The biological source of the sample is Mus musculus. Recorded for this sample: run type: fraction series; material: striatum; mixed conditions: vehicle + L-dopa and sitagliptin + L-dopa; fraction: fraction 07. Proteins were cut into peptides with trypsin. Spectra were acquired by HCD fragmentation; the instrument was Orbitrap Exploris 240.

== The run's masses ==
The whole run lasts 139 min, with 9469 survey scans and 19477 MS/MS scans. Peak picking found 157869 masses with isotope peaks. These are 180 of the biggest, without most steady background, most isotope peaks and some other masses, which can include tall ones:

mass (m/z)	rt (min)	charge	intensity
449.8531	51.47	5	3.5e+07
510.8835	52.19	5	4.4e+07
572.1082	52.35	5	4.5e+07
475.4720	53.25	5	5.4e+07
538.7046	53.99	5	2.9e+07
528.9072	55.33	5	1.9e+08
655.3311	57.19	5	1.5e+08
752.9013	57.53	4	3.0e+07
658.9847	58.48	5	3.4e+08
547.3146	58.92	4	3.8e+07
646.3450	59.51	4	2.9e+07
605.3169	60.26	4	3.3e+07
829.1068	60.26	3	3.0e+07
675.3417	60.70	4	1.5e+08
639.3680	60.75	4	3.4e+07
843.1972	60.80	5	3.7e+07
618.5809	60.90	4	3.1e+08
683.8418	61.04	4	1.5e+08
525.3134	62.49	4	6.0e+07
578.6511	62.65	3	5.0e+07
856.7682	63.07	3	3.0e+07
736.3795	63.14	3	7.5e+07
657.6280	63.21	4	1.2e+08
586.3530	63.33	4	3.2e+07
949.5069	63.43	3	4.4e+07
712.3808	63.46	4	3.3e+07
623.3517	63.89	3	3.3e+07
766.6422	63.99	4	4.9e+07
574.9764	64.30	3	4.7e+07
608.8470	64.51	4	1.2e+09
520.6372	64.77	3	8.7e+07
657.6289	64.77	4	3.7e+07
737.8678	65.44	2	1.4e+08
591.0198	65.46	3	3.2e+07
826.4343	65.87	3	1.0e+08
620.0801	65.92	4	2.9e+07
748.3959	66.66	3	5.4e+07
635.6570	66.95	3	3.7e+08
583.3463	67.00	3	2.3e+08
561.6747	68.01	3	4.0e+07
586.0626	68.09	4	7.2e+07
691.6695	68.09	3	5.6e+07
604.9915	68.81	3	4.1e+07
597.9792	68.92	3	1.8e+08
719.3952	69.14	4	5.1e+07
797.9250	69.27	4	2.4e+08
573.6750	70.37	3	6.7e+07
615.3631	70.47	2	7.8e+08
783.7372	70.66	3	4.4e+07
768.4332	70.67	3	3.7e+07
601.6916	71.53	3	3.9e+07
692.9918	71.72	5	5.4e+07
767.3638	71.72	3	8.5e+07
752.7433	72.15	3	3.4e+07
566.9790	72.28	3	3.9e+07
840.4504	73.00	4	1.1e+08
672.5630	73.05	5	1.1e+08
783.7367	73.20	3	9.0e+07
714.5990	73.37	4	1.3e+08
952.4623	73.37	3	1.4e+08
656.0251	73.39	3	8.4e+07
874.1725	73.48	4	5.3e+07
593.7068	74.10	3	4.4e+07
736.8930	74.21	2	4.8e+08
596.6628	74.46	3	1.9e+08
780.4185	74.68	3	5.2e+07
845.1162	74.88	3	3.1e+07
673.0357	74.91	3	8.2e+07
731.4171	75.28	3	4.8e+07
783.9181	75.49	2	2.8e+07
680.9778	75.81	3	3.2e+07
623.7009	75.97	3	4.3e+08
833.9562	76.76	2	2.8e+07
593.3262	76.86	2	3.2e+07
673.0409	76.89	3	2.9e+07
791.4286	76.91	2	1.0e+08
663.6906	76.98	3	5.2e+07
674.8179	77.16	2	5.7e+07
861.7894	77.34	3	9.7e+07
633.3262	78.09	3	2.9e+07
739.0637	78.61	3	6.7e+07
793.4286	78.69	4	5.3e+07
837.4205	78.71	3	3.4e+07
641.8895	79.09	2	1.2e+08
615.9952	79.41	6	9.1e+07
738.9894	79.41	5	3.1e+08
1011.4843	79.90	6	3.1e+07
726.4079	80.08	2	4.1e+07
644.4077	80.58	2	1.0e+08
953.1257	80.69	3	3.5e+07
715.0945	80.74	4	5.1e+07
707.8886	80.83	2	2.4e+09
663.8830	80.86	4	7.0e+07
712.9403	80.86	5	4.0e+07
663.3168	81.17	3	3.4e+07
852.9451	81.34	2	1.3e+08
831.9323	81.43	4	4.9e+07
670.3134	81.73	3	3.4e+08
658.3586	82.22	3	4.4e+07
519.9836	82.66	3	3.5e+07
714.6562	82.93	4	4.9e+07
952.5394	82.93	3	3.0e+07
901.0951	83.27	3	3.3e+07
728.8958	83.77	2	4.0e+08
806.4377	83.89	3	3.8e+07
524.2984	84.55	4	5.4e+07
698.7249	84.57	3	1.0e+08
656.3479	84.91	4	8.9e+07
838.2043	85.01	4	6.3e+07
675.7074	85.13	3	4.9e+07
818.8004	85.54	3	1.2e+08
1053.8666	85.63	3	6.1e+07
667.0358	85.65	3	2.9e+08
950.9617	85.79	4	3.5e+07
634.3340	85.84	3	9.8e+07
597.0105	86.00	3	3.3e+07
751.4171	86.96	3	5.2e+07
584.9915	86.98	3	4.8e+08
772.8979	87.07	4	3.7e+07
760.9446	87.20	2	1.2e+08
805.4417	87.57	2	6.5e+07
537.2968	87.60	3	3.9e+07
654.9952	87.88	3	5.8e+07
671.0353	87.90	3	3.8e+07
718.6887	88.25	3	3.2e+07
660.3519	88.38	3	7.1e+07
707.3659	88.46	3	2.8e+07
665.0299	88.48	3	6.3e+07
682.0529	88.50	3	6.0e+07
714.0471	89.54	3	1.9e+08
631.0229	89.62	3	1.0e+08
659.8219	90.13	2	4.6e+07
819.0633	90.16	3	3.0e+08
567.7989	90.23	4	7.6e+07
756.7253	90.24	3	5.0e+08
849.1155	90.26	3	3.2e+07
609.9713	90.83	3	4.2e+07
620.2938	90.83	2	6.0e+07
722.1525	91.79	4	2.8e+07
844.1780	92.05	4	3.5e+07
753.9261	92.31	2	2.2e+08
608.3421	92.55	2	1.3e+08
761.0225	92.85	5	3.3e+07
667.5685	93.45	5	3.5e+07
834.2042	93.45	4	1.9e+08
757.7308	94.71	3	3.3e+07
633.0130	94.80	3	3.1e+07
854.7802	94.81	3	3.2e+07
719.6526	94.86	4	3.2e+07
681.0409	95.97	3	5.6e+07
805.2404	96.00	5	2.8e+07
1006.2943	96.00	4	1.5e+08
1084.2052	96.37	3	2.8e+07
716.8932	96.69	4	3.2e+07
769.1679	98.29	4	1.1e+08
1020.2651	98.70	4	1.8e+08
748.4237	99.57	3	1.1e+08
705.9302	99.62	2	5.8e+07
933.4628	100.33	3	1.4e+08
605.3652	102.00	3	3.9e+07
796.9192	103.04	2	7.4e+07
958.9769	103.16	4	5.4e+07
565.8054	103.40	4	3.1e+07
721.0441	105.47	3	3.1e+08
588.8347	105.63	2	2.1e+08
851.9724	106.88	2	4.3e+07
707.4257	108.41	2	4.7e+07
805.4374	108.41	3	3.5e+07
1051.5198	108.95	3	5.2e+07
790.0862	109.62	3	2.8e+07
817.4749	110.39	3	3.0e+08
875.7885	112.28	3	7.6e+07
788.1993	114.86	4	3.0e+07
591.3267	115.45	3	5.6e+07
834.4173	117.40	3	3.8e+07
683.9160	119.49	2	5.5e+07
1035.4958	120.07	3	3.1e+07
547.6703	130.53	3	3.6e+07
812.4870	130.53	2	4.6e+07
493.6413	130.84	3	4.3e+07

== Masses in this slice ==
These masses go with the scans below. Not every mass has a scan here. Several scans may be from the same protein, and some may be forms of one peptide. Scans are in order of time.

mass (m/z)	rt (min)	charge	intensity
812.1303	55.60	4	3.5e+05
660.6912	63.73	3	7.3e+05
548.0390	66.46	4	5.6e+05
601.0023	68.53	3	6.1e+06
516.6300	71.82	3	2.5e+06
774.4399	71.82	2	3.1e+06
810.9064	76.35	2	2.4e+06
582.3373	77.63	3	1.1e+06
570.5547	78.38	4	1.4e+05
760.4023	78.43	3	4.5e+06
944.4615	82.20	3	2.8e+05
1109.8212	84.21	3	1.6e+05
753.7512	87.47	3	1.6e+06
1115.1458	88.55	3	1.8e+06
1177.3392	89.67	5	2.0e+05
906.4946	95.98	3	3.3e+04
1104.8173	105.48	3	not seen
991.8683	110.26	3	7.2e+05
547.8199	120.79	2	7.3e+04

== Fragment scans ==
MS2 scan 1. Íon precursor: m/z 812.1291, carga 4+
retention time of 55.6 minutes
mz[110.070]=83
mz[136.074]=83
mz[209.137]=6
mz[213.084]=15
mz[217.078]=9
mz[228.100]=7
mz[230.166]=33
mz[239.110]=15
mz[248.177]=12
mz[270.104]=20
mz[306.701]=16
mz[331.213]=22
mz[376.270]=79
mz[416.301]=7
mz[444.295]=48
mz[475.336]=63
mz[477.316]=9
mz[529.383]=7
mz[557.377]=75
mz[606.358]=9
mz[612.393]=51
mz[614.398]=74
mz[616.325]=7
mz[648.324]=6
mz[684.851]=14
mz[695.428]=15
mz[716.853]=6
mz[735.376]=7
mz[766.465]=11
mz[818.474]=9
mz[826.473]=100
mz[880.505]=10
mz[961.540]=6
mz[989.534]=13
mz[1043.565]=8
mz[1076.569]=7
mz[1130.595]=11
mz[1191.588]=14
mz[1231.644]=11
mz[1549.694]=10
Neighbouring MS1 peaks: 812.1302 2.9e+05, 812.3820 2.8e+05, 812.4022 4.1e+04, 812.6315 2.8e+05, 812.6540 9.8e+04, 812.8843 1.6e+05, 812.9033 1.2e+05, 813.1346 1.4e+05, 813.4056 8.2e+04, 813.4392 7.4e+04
Assigned peaks:
ion	m/z
y1	376.27
y2	475.34
y3	612.39
y3²⁺	306.70
y9²⁺	648.32
y10²⁺	716.85
b1	331.21
b2	444.30
b3	557.38
b4	614.40
b6	826.47
b7	989.53
b8	1076.57
b9	1191.59
b12	1549.69
y4-CH4SO	695.43
y5-CH4SO	766.47
y6-CH4SO	880.51
y7-CH4SO	1043.57
y8-CH4SO	1130.60
y9-CH4SO	1231.64
y9-CH4SO²⁺	616.33
y10-CH4SO²⁺	684.85
a2	416.30
a3	529.38
a7	961.54
int(PD)	213.08
int(TH)	239.11
int(GPD)	270.10
H immonium	110.07
Y immonium	136.07
cleaved tag	230.17
Match: [TMT6plex]-TLLGPDYSDENDYTHTSYNAM[Oxidation]HVK[TMT6plex]
Confidence in the match: 0.99
Next best: none
Source protein: Clavesin-1 (Clvs1, Q9D4C9)

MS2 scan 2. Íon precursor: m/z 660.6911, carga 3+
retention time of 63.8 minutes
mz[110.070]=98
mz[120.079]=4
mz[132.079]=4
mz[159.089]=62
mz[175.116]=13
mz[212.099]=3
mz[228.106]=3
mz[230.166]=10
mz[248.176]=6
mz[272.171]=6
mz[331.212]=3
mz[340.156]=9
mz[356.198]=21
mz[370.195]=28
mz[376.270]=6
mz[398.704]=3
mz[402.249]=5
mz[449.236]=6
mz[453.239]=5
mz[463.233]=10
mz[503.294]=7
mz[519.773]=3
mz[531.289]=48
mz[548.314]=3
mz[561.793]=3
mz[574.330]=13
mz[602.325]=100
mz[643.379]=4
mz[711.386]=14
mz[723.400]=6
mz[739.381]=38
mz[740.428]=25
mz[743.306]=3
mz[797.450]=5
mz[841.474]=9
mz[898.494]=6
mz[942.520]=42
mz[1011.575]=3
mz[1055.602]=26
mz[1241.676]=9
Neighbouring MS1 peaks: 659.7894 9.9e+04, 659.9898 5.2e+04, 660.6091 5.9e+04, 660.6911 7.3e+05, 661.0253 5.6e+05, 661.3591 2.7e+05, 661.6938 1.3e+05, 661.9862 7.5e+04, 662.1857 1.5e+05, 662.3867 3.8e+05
Assigned peaks:
ion	m/z
y1	175.12
y5	643.38
y6	740.43
y7	841.47
y8	942.52
y9	1055.60
y10	1241.68
b1	331.21
b2	402.25
b3	531.29
b4	602.33
b5	739.38
b5²⁺	370.20
b6²⁺	463.23
b7²⁺	519.77
y6-NH3	723.40
a3	503.29
a4	574.33
a5	711.39
int(PN)	212.10
int(PNQ)	340.16
int(PNQL)	453.24
H immonium	110.07
W immonium	159.09
cleaved tag	230.17
Match: [TMT6plex]-TAEAHWITTPNQLLR
Confidence in the match: 0.99
Next best: none
Source protein: Gamma-aminobutyric acid receptor subunit gamma-3 (Gabrg3, P27681)

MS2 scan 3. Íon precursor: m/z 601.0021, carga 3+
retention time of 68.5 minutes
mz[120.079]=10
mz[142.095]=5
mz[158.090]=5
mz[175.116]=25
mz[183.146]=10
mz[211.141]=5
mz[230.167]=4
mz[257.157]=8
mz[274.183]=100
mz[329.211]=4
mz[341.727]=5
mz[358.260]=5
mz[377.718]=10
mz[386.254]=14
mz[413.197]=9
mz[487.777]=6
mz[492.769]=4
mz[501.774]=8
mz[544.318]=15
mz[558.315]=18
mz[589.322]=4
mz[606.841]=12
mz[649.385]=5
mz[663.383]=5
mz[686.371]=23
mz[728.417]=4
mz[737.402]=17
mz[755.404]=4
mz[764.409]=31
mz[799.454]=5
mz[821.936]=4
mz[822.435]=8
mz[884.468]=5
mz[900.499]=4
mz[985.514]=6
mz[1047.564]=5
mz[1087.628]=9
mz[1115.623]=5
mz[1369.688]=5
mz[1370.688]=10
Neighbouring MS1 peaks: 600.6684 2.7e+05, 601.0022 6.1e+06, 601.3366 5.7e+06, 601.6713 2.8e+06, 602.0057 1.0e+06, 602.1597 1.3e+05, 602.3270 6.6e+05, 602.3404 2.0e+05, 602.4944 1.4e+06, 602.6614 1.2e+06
Assigned peaks:
ion	m/z
y1	175.12
y2	274.18
y5	589.32
y6	686.37
y7	799.45
y8	900.50
y9	1047.56
b2	386.25
b5²⁺	377.72
b7²⁺	501.77
b8	1115.62
b8²⁺	558.32
b9²⁺	606.84
b10²⁺	663.38
b12²⁺	764.41
y1-NH3	158.09
y2-NH3	257.16
b5-NH3	737.40
b6-NH3	884.47
b7-NH3	985.51
b7-H2O²⁺	492.77
b12-H2O²⁺	755.40
a2	358.26
a8	1087.63
int(LP-CO)	183.15
int(LP)	211.14
int(PISD)	413.20
F immonium	120.08
cleaved tag	230.17
Match: [TMT6plex]-GVPRDFTLPISDVR
Confidence in the match: 0.99
Next best: none
Source protein: Monofunctional C1-tetrahydrofolate synthase, mitochondrial (Mthfd1l, Q3V3R1)

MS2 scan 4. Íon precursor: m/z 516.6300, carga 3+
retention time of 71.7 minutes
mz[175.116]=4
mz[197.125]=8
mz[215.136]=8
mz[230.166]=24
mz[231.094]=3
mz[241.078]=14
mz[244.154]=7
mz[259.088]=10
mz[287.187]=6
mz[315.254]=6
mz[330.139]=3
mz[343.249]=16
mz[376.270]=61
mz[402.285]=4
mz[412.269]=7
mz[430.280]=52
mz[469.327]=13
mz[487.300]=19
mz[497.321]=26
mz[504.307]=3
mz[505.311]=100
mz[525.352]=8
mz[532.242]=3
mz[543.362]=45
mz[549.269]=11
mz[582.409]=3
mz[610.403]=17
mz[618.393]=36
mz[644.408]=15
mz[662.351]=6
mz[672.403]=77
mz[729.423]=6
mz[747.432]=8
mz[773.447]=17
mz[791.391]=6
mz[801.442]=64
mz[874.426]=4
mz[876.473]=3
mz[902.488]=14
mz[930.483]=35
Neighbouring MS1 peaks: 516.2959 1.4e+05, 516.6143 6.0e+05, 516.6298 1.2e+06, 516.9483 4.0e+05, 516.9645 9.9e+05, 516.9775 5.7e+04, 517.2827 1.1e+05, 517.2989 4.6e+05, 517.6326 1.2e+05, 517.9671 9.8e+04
Assigned peaks:
ion	m/z
y1	376.27
y2	505.31
y3	618.39
y4	747.43
y5	876.47
b1	343.25
b2	430.28
b3	543.36
b4	672.40
b5	801.44
b6	930.48
y2-H2O	487.30
y2-H2O²⁺	244.15
y4-H2O	729.42
b2-H2O	412.27
b3-H2O	525.35
a1	315.25
a2	402.29
a4	644.41
a5	773.45
a6	902.49
int(EE-CO)	231.09
int(EE-H2O)	241.08
int(EE)	259.09
cleaved tag	230.17
Match: [TMT6plex]-LSIEEELEK[TMT6plex]
Confidence in the match: 0.99
Next best: none
Source protein: BTB/POZ domain-containing protein KCTD16 (Kctd16, Q5DTY9)

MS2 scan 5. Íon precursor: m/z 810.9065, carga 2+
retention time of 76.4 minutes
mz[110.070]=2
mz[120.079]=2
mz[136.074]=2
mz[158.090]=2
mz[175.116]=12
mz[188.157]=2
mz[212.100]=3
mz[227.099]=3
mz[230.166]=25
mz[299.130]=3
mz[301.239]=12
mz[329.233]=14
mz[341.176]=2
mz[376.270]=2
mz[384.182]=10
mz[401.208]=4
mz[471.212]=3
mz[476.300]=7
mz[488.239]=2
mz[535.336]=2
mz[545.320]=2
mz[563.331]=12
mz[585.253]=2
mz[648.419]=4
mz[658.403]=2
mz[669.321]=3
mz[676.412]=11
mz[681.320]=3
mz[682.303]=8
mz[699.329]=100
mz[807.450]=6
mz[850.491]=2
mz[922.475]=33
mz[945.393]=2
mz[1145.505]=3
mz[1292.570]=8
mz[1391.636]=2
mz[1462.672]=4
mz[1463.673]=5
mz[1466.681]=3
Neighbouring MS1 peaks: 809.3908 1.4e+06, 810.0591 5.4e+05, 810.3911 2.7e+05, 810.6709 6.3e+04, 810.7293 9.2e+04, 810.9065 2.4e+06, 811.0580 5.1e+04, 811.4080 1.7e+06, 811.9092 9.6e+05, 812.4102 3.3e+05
Assigned peaks:
ion	m/z
y1	175.12
y3	401.21
y4	488.24
y6	699.33
y8	945.39
y10	1145.51
y11	1292.57
b1	329.23
b2	476.30
b3	563.33
b4	676.41
b5	807.45
b6	922.48
y1-NH3	158.09
y3-NH3	384.18
y4-NH3	471.21
y5-NH3	585.25
y6-H2O	681.32
y6-NH3	682.30
b3-H2O	545.32
b4-H2O	658.40
a1	301.24
a3	535.34
a4	648.42
int(PN)	212.10
int(PE)	227.10
int(PNS)	299.13
F immonium	120.08
cleaved tag	230.17
Match: [TMT6plex]-VFSLMDPNSPER
Confidence in the match: 0.99
Next best: none
Source protein: Golgi to ER traffic protein 4 homolog (Get4, Q9D1H7)

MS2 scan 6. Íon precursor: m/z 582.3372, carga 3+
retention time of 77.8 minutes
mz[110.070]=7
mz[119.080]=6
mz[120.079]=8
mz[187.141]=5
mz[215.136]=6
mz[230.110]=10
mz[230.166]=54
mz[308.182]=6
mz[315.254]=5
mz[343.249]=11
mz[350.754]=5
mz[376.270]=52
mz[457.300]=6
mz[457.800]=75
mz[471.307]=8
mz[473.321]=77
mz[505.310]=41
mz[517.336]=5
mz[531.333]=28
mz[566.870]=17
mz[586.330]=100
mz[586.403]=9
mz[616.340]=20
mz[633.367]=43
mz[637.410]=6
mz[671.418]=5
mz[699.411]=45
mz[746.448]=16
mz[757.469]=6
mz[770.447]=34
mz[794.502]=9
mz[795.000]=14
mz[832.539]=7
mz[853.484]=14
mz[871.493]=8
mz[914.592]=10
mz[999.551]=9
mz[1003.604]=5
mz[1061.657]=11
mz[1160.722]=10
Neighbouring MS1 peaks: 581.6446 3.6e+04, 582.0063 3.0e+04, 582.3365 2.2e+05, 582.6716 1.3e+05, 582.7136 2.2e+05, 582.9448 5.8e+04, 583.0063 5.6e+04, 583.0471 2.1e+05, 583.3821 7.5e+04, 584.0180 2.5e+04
Assigned peaks:
ion	m/z
y1	376.27
y2	505.31
y3	633.37
y4	746.45
b1	343.25
b2	471.31
b3	586.33
b4	699.41
b5	770.45
b6	871.49
b7	999.55
y3-NH3	616.34
y3-H2O²⁺	308.18
b6-H2O	853.48
a1	315.25
a4	671.42
int(TQ)	230.11
cleaved tag	230.17
Match: [TMT6plex]-LQDLATQLQEK[TMT6plex]
Confidence in the match: 0.99
Next best: none
Source protein: E3 ubiquitin-protein ligase BRE1B (Rnf40, Q3U319)
Another precursor seems to contribute: [TMT6plex]-IK[TMT6plex]VDFVIPK[TMT6plex] (3+, m/z 582.71): y2 473.32, y3 586.40, y5 832.54, b4 914.59, b5 1061.66, b6 1160.72

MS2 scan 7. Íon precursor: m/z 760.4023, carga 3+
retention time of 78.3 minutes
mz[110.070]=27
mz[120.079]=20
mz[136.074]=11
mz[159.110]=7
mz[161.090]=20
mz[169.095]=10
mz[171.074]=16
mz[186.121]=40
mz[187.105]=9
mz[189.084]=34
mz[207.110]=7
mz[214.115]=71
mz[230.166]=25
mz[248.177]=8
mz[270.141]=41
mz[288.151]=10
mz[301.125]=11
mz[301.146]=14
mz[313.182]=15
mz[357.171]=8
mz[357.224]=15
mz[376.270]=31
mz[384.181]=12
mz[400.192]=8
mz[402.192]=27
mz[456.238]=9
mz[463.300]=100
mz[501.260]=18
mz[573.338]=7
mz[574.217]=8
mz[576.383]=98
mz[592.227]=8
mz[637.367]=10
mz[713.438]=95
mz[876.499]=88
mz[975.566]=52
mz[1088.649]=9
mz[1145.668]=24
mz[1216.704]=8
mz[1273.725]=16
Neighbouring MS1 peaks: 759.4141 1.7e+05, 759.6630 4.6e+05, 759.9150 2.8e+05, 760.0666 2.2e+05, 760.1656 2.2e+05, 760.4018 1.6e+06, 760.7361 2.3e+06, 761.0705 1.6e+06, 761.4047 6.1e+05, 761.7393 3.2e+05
Assigned peaks:
ion	m/z
y1	376.27
y2	463.30
y3	576.38
y4	713.44
y4²⁺	357.22
y5	876.50
y6	975.57
y7	1088.65
y8	1145.67
y8²⁺	573.34
y9	1216.70
y10	1273.73
y10²⁺	637.37
b2	189.08
b3	288.15
b4	402.19
b5	501.26
b2-H2O	171.07
b3-H2O	270.14
b4-H2O	384.18
a2	161.09
int(SV-CO)	159.11
int(SV-H2O)	169.10
int(VN-CO)	186.12
int(SV)	187.11
int(VN)	214.12
int(YH)	301.13
int(SVN)	301.15
int(VNV)	313.18
int(VYH)	400.19
H immonium	110.07
F immonium	120.08
Y immonium	136.07
cleaved tag	230.17
Match: TSVNVVGDSFGAGIVYHLSK[TMT6plex]
Confidence in the match: 0.99
Next best: none
Source protein: Excitatory amino acid transporter 2 (Slc1a2, P43006)

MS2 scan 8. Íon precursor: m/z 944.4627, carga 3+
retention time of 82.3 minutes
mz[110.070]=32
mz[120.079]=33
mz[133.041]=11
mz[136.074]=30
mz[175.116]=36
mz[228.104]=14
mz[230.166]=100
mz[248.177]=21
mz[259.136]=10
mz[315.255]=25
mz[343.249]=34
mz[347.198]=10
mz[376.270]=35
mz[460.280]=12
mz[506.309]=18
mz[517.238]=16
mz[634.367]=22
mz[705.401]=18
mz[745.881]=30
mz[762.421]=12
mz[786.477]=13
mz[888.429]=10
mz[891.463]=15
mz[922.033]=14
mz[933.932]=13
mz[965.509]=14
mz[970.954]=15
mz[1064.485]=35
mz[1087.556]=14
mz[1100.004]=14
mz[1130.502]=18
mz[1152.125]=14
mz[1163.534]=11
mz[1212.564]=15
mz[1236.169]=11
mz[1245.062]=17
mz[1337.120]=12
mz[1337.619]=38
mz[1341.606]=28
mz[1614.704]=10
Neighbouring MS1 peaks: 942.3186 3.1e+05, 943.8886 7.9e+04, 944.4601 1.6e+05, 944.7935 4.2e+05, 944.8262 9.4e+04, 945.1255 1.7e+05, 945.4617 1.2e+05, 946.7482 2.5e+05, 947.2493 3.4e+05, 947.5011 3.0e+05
Assigned peaks:
ion	m/z
y1	175.12
y3	347.20
y4	460.28
y8	965.51
y10	1212.56
y11	1341.61
y14	1614.70
y17²⁺	970.95
y21²⁺	1163.53
y22²⁺	1245.06
b1	343.25
b2	506.31
b3	634.37
b4	705.40
b5	762.42
b6	891.46
b12²⁺	745.88
b15²⁺	933.93
b17²⁺	1064.49
y2-NH3	259.14
b8-NH3	1087.56
a1	315.26
F immonium	120.08
C(cam) immonium	133.04
Y immonium	136.07
cleaved tag	230.17
Match: [TMT6plex]-LYQAGEGRLGTDESC[Carbamidomethyl]FNMILATR
Confidence in the match: 0.99
Next best: none
Source protein: Annexin A7 (Anxa7, Q07076)

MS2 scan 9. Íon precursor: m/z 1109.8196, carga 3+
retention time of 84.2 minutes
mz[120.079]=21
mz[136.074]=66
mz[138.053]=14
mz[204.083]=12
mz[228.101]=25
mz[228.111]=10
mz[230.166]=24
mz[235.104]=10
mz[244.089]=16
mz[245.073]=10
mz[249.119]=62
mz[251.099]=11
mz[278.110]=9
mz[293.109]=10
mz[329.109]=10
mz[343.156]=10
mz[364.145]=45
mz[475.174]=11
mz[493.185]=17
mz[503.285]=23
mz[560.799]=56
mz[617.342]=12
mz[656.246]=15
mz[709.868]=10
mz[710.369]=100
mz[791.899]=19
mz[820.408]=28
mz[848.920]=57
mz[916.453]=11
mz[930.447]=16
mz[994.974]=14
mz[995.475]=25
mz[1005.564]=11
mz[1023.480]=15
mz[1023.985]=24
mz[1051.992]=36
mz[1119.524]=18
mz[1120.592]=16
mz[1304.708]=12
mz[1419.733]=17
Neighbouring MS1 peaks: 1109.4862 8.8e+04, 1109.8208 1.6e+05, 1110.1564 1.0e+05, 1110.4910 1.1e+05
Assigned peaks:
ion	m/z
b5	1005.56
b5²⁺	503.29
b6	1120.59
b6²⁺	560.80
b7²⁺	617.34
b8	1304.71
b9	1419.73
b9²⁺	710.37
b10²⁺	791.90
b11²⁺	820.41
b12²⁺	848.92
b13²⁺	930.45
b14²⁺	994.97
b15²⁺	1023.48
b16²⁺	1051.99
y2-CH4SO	249.12
y3-CH4SO	364.15
y4-CH4SO	493.19
y5-CH4SO	656.25
int(QD)	244.09
int(ED)	245.07
int(YGG)	278.11
int(YE)	293.11
int(VQD)	343.16
F immonium	120.08
Y immonium	136.07
cleaved tag	230.17
b14²⁺ iso1	995.48
b15²⁺ iso1	1023.99
Match: [TMT6plex]-ATMK[TMT6plex]DDLADYGGYEGGYVQDYEDFM[Oxidation]
Confidence in the match: 0.90
Next best: none
Source protein: Eukaryotic translation initiation factor 3 subunit J-A (Eif3j1, Q3UGC7) (or a close relative)

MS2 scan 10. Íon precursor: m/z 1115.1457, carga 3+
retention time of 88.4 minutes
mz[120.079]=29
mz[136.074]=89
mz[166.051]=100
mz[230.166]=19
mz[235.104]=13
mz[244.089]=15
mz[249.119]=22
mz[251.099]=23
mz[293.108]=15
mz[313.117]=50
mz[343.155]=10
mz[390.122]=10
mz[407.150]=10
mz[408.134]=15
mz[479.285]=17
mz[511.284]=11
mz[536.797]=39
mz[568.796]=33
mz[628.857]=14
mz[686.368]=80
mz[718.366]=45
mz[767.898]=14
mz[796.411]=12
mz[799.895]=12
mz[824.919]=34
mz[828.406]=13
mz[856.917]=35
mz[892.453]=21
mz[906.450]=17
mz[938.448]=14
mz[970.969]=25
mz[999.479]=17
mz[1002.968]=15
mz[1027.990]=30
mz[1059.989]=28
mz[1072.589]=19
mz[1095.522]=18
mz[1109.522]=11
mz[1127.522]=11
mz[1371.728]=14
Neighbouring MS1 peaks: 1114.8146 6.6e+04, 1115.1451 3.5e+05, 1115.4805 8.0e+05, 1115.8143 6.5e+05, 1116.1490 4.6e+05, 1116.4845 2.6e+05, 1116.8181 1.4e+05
Relative to scan 9, this peptide measures about 15.98 Da heavier. Moved by the same mass, divided by the ion's charge: scan 9's b5²⁺ to 511.28, b6²⁺ to 568.80, b9²⁺ to 718.37, b10²⁺ to 799.90, b11²⁺ to 828.41.
Assigned peaks:
ion	m/z
y1	166.05
y2	313.12
b5²⁺	511.28
b6²⁺	568.80
b9²⁺	718.37
b10²⁺	799.90
b11²⁺	828.41
b12²⁺	856.92
b13²⁺	938.45
b14²⁺	1002.97
b16²⁺	1059.99
y2-CH4SO	249.12
b6-CH4SO	1072.59
b9-CH4SO	1371.73
int(QD)	244.09
int(YE)	293.11
int(VQD)	343.16
int(DYE-H2O)	390.12
int(QDY)	407.15
int(DYE)	408.13
F immonium	120.08
Y immonium	136.07
cleaved tag	230.17
Match: [TMT6plex]-ATM[Oxidation]K[TMT6plex]DDLADYGGYEGGYVQDYEDFM[Oxidation]
Confidence in the match: 0.90
Next best: none
Source protein: Eukaryotic translation initiation factor 3 subunit J-A (Eif3j1, Q3UGC7) (or a close relative)

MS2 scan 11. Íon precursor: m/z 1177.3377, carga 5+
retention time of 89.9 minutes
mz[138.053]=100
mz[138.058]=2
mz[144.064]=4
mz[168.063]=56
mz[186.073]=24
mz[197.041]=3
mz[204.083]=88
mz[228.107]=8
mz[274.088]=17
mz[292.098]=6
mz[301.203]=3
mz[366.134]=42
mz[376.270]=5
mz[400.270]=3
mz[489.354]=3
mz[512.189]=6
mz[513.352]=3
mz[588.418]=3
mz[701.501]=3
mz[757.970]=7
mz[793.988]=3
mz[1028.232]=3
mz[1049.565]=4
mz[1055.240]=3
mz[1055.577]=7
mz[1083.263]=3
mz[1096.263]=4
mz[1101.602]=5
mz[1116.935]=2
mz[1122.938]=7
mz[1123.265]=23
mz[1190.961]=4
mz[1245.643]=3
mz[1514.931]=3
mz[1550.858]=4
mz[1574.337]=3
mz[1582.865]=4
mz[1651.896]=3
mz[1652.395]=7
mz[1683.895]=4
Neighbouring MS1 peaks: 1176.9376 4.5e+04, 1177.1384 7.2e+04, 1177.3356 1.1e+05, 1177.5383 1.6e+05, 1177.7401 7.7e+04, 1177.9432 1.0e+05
Assigned peaks:
ion	m/z
y1	376.27
y2	489.35
y3	588.42
y4	701.50
y9	1514.93
y9²⁺	757.97
b1	301.20
b2	400.27
b3	513.35
HexNAc fragment	138.05
HexNAc fragment	144.06
HexNAc-2H2O	168.06
HexNAc-H2O	186.07
HexNAc	204.08
HexHexNAc	366.13
Y0³⁺	1055.24
Y1³⁺	1122.94
Y1²⁺	1683.90
Y0³⁺ iso1	1055.58
Y1³⁺ iso1	1123.27
Match: [TMT6plex]-AVISMLNETM[Oxidation]NEAPEETK[TMT6plex]IVIK[TMT6plex] with an N-glycan of about 2718 Da, composition not settled, taking the precursor as the M+1 isotope peak
Confidence in the match: 0.90
Next best: none
Source protein: Excitatory amino acid transporter 2 (Slc1a2, P43006)

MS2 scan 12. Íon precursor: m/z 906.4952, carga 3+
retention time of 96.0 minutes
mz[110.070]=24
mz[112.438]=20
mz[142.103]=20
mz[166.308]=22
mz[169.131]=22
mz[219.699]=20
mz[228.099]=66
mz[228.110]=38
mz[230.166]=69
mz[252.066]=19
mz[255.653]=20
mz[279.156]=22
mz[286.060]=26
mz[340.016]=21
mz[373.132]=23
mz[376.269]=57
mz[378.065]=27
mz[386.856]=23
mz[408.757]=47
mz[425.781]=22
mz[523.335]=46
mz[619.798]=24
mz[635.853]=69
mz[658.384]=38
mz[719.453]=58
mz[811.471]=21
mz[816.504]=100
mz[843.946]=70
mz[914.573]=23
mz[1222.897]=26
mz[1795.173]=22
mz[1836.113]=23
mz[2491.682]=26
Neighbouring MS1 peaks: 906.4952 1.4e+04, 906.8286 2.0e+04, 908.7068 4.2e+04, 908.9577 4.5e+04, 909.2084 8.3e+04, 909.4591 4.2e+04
Assigned peaks:
ion	m/z
y1	376.27
y2	523.34
y4	719.45
y5	816.50
y5²⁺	408.76
b4	658.38
b9²⁺	635.85
b13²⁺	843.95
cleaved tag	230.17
Match: [TMT6plex]-VSLERLDLDLTSDSQPPVFK[TMT6plex]
Confidence in the match: 0.90
Next best: none
Source protein: Transcription intermediary factor 1-beta (Trim28, Q62318)

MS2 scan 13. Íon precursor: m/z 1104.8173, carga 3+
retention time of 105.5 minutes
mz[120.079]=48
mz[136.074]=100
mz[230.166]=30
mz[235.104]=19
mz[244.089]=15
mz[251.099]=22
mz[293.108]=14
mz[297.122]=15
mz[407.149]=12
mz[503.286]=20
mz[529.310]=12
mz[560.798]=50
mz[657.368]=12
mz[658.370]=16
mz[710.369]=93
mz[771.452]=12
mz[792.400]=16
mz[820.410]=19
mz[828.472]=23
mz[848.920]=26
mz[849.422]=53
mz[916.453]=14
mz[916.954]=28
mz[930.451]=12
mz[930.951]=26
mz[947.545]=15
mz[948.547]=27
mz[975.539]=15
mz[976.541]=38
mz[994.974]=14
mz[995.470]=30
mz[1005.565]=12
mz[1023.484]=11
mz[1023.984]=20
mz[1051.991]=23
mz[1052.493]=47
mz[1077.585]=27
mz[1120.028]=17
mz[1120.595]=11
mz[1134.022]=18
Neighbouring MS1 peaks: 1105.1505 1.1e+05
Assigned peaks:
ion	m/z
y2	297.12
b5	1005.57
b5²⁺	503.29
b6	1120.60
b6²⁺	560.80
b9²⁺	710.37
b11²⁺	820.41
b12²⁺	848.92
b13²⁺	930.45
b14²⁺	994.97
b15²⁺	1023.48
b16²⁺	1051.99
int(QD)	244.09
int(YE)	293.11
int(QDY)	407.15
F immonium	120.08
Y immonium	136.07
cleaved tag	230.17
b12²⁺ iso1	849.42
b13²⁺ iso1	930.95
b14²⁺ iso1	995.47
b15²⁺ iso1	1023.98
b16²⁺ iso1	1052.49
Match: [TMT6plex]-ATMK[TMT6plex]DDLADYGGYEGGYVQDYEDFM with an M+1 precursor
Confidence in the match: 0.90
Next best: none
Source protein: Eukaryotic translation initiation factor 3 subunit J-A (Eif3j1, Q3UGC7) (or a close relative)

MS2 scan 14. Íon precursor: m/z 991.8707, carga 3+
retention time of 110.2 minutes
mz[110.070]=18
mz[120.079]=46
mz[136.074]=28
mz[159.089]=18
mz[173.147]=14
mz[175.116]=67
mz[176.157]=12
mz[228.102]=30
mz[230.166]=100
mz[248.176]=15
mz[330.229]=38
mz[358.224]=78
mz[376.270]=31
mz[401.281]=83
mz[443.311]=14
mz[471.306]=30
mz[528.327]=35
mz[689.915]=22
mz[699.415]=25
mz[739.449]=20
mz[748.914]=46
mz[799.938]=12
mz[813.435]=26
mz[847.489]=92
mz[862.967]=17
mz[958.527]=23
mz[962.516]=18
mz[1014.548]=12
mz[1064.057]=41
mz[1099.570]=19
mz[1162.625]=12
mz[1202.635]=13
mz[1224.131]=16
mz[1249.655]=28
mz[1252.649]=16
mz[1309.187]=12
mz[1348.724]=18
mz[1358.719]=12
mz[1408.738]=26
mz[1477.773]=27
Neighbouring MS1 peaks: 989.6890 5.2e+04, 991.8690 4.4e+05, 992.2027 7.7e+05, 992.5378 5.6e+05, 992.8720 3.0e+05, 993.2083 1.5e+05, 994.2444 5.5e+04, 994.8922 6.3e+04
Assigned peaks:
ion	m/z
y1	175.12
y3	401.28
y7	847.49
y8	962.52
y10	1162.63
y11	1249.66
y12	1348.72
y13	1477.77
b1	358.22
b2	471.31
b3	528.33
b9²⁺	748.91
b10²⁺	813.44
b11²⁺	862.97
b15²⁺	1064.06
b16²⁺	1099.57
a1	330.23
a2	443.31
F immonium	120.08
cleaved tag	230.17
Match: [TMT6plex]-QLGPGK[Succinyl]K[TMT6plex]NDEVSSLDAFLDLIR
Confidence in the match: 0.70
Next best: none
Source protein: Excitatory amino acid transporter 2 (Slc1a2, P43006), if the peptide is right

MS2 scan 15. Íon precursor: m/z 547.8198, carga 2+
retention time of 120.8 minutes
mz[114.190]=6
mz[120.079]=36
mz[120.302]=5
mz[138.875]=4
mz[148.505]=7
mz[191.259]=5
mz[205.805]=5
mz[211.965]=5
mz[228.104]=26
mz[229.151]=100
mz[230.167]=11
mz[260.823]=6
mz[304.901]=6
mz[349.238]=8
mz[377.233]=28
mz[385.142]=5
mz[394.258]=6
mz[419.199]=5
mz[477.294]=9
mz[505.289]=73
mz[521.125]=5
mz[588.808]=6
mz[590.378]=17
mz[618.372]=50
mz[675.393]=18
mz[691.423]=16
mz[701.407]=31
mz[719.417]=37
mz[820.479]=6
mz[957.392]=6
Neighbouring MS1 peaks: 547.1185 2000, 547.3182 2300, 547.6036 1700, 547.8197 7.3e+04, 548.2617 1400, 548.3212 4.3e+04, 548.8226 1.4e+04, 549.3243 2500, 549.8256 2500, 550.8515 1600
Assigned peaks:
ion	m/z
y2	229.15
b1	377.23
b2	505.29
b3	618.37
b4	719.42
b4-H2O	701.41
a1	349.24
a2	477.29
a3	590.38
a4	691.42
F immonium	120.08
cleaved tag	230.17
Match: [TMT6plex]-FQLTFPL
Confidence in the match: 0.95
Next best: none
Source protein: Neuronal pentraxin-1 (Nptx1, Q62443)

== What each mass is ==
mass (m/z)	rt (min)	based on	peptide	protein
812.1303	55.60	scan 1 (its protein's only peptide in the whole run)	[TMT6plex]-TLLGPDYSDENDYTHTSYNAM[Oxidation]HVK[TMT6plex]	Clvs1 (rests on one peptide)
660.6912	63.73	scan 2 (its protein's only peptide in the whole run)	[TMT6plex]-TAEAHWITTPNQLLR	Gabrg3 (rests on one peptide)
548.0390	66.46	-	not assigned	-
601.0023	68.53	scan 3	[TMT6plex]-GVPRDFTLPISDVR	Mthfd1l
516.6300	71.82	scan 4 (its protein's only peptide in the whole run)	[TMT6plex]-LSIEEELEK[TMT6plex]	Kctd16 (rests on one peptide)
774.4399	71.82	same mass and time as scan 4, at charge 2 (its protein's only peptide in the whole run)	[TMT6plex]-LSIEEELEK[TMT6plex]	Kctd16 (rests on one peptide)
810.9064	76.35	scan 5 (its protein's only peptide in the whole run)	[TMT6plex]-VFSLMDPNSPER	Get4 (rests on one peptide)
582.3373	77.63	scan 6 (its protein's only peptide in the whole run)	[TMT6plex]-LQDLATQLQEK[TMT6plex]	Rnf40 (rests on one peptide)
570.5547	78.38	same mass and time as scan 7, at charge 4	TSVNVVGDSFGAGIVYHLSK[TMT6plex]	Slc1a2
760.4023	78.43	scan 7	TSVNVVGDSFGAGIVYHLSK[TMT6plex]	Slc1a2
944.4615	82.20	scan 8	[TMT6plex]-LYQAGEGRLGTDESC[Carbamidomethyl]FNMILATR	Anxa7
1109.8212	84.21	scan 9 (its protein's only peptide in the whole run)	[TMT6plex]-ATMK[TMT6plex]DDLADYGGYEGGYVQDYEDFM[Oxidation]	Eif3j1 (or a close relative) (rests on one peptide)
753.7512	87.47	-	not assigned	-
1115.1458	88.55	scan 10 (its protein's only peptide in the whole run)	[TMT6plex]-ATM[Oxidation]K[TMT6plex]DDLADYGGYEGGYVQDYEDFM[Oxidation]	Eif3j1 (or a close relative) (rests on one peptide)
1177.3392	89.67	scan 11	[TMT6plex]-AVISMLNETM[Oxidation]NEAPEETK[TMT6plex]IVIK[TMT6plex] plus an N-glycan near 2718 Da; its composition is open, taking the precursor as the M+1 isotope peak	Slc1a2
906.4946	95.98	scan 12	[TMT6plex]-VSLERLDLDLTSDSQPPVFK[TMT6plex]	Trim28
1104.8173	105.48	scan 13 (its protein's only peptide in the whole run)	[TMT6plex]-ATMK[TMT6plex]DDLADYGGYEGGYVQDYEDFM with an M+1 precursor	Eif3j1 (or a close relative) (rests on one peptide)
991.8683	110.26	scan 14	[TMT6plex]-QLGPGK[Succinyl]K[TMT6plex]NDEVSSLDAFLDLIR (uncertain)	Slc1a2, if the peptide is right
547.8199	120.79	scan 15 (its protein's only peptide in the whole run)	[TMT6plex]-FQLTFPL	Nptx1 (rests on one peptide)

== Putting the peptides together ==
- Scans 7 and 11: 2 peptides of Excitatory amino acid transporter 2 (Slc1a2, P43006). These scans cover residues 209-230 and 478-497 of its 572 residues. Scan 14 may belong here too.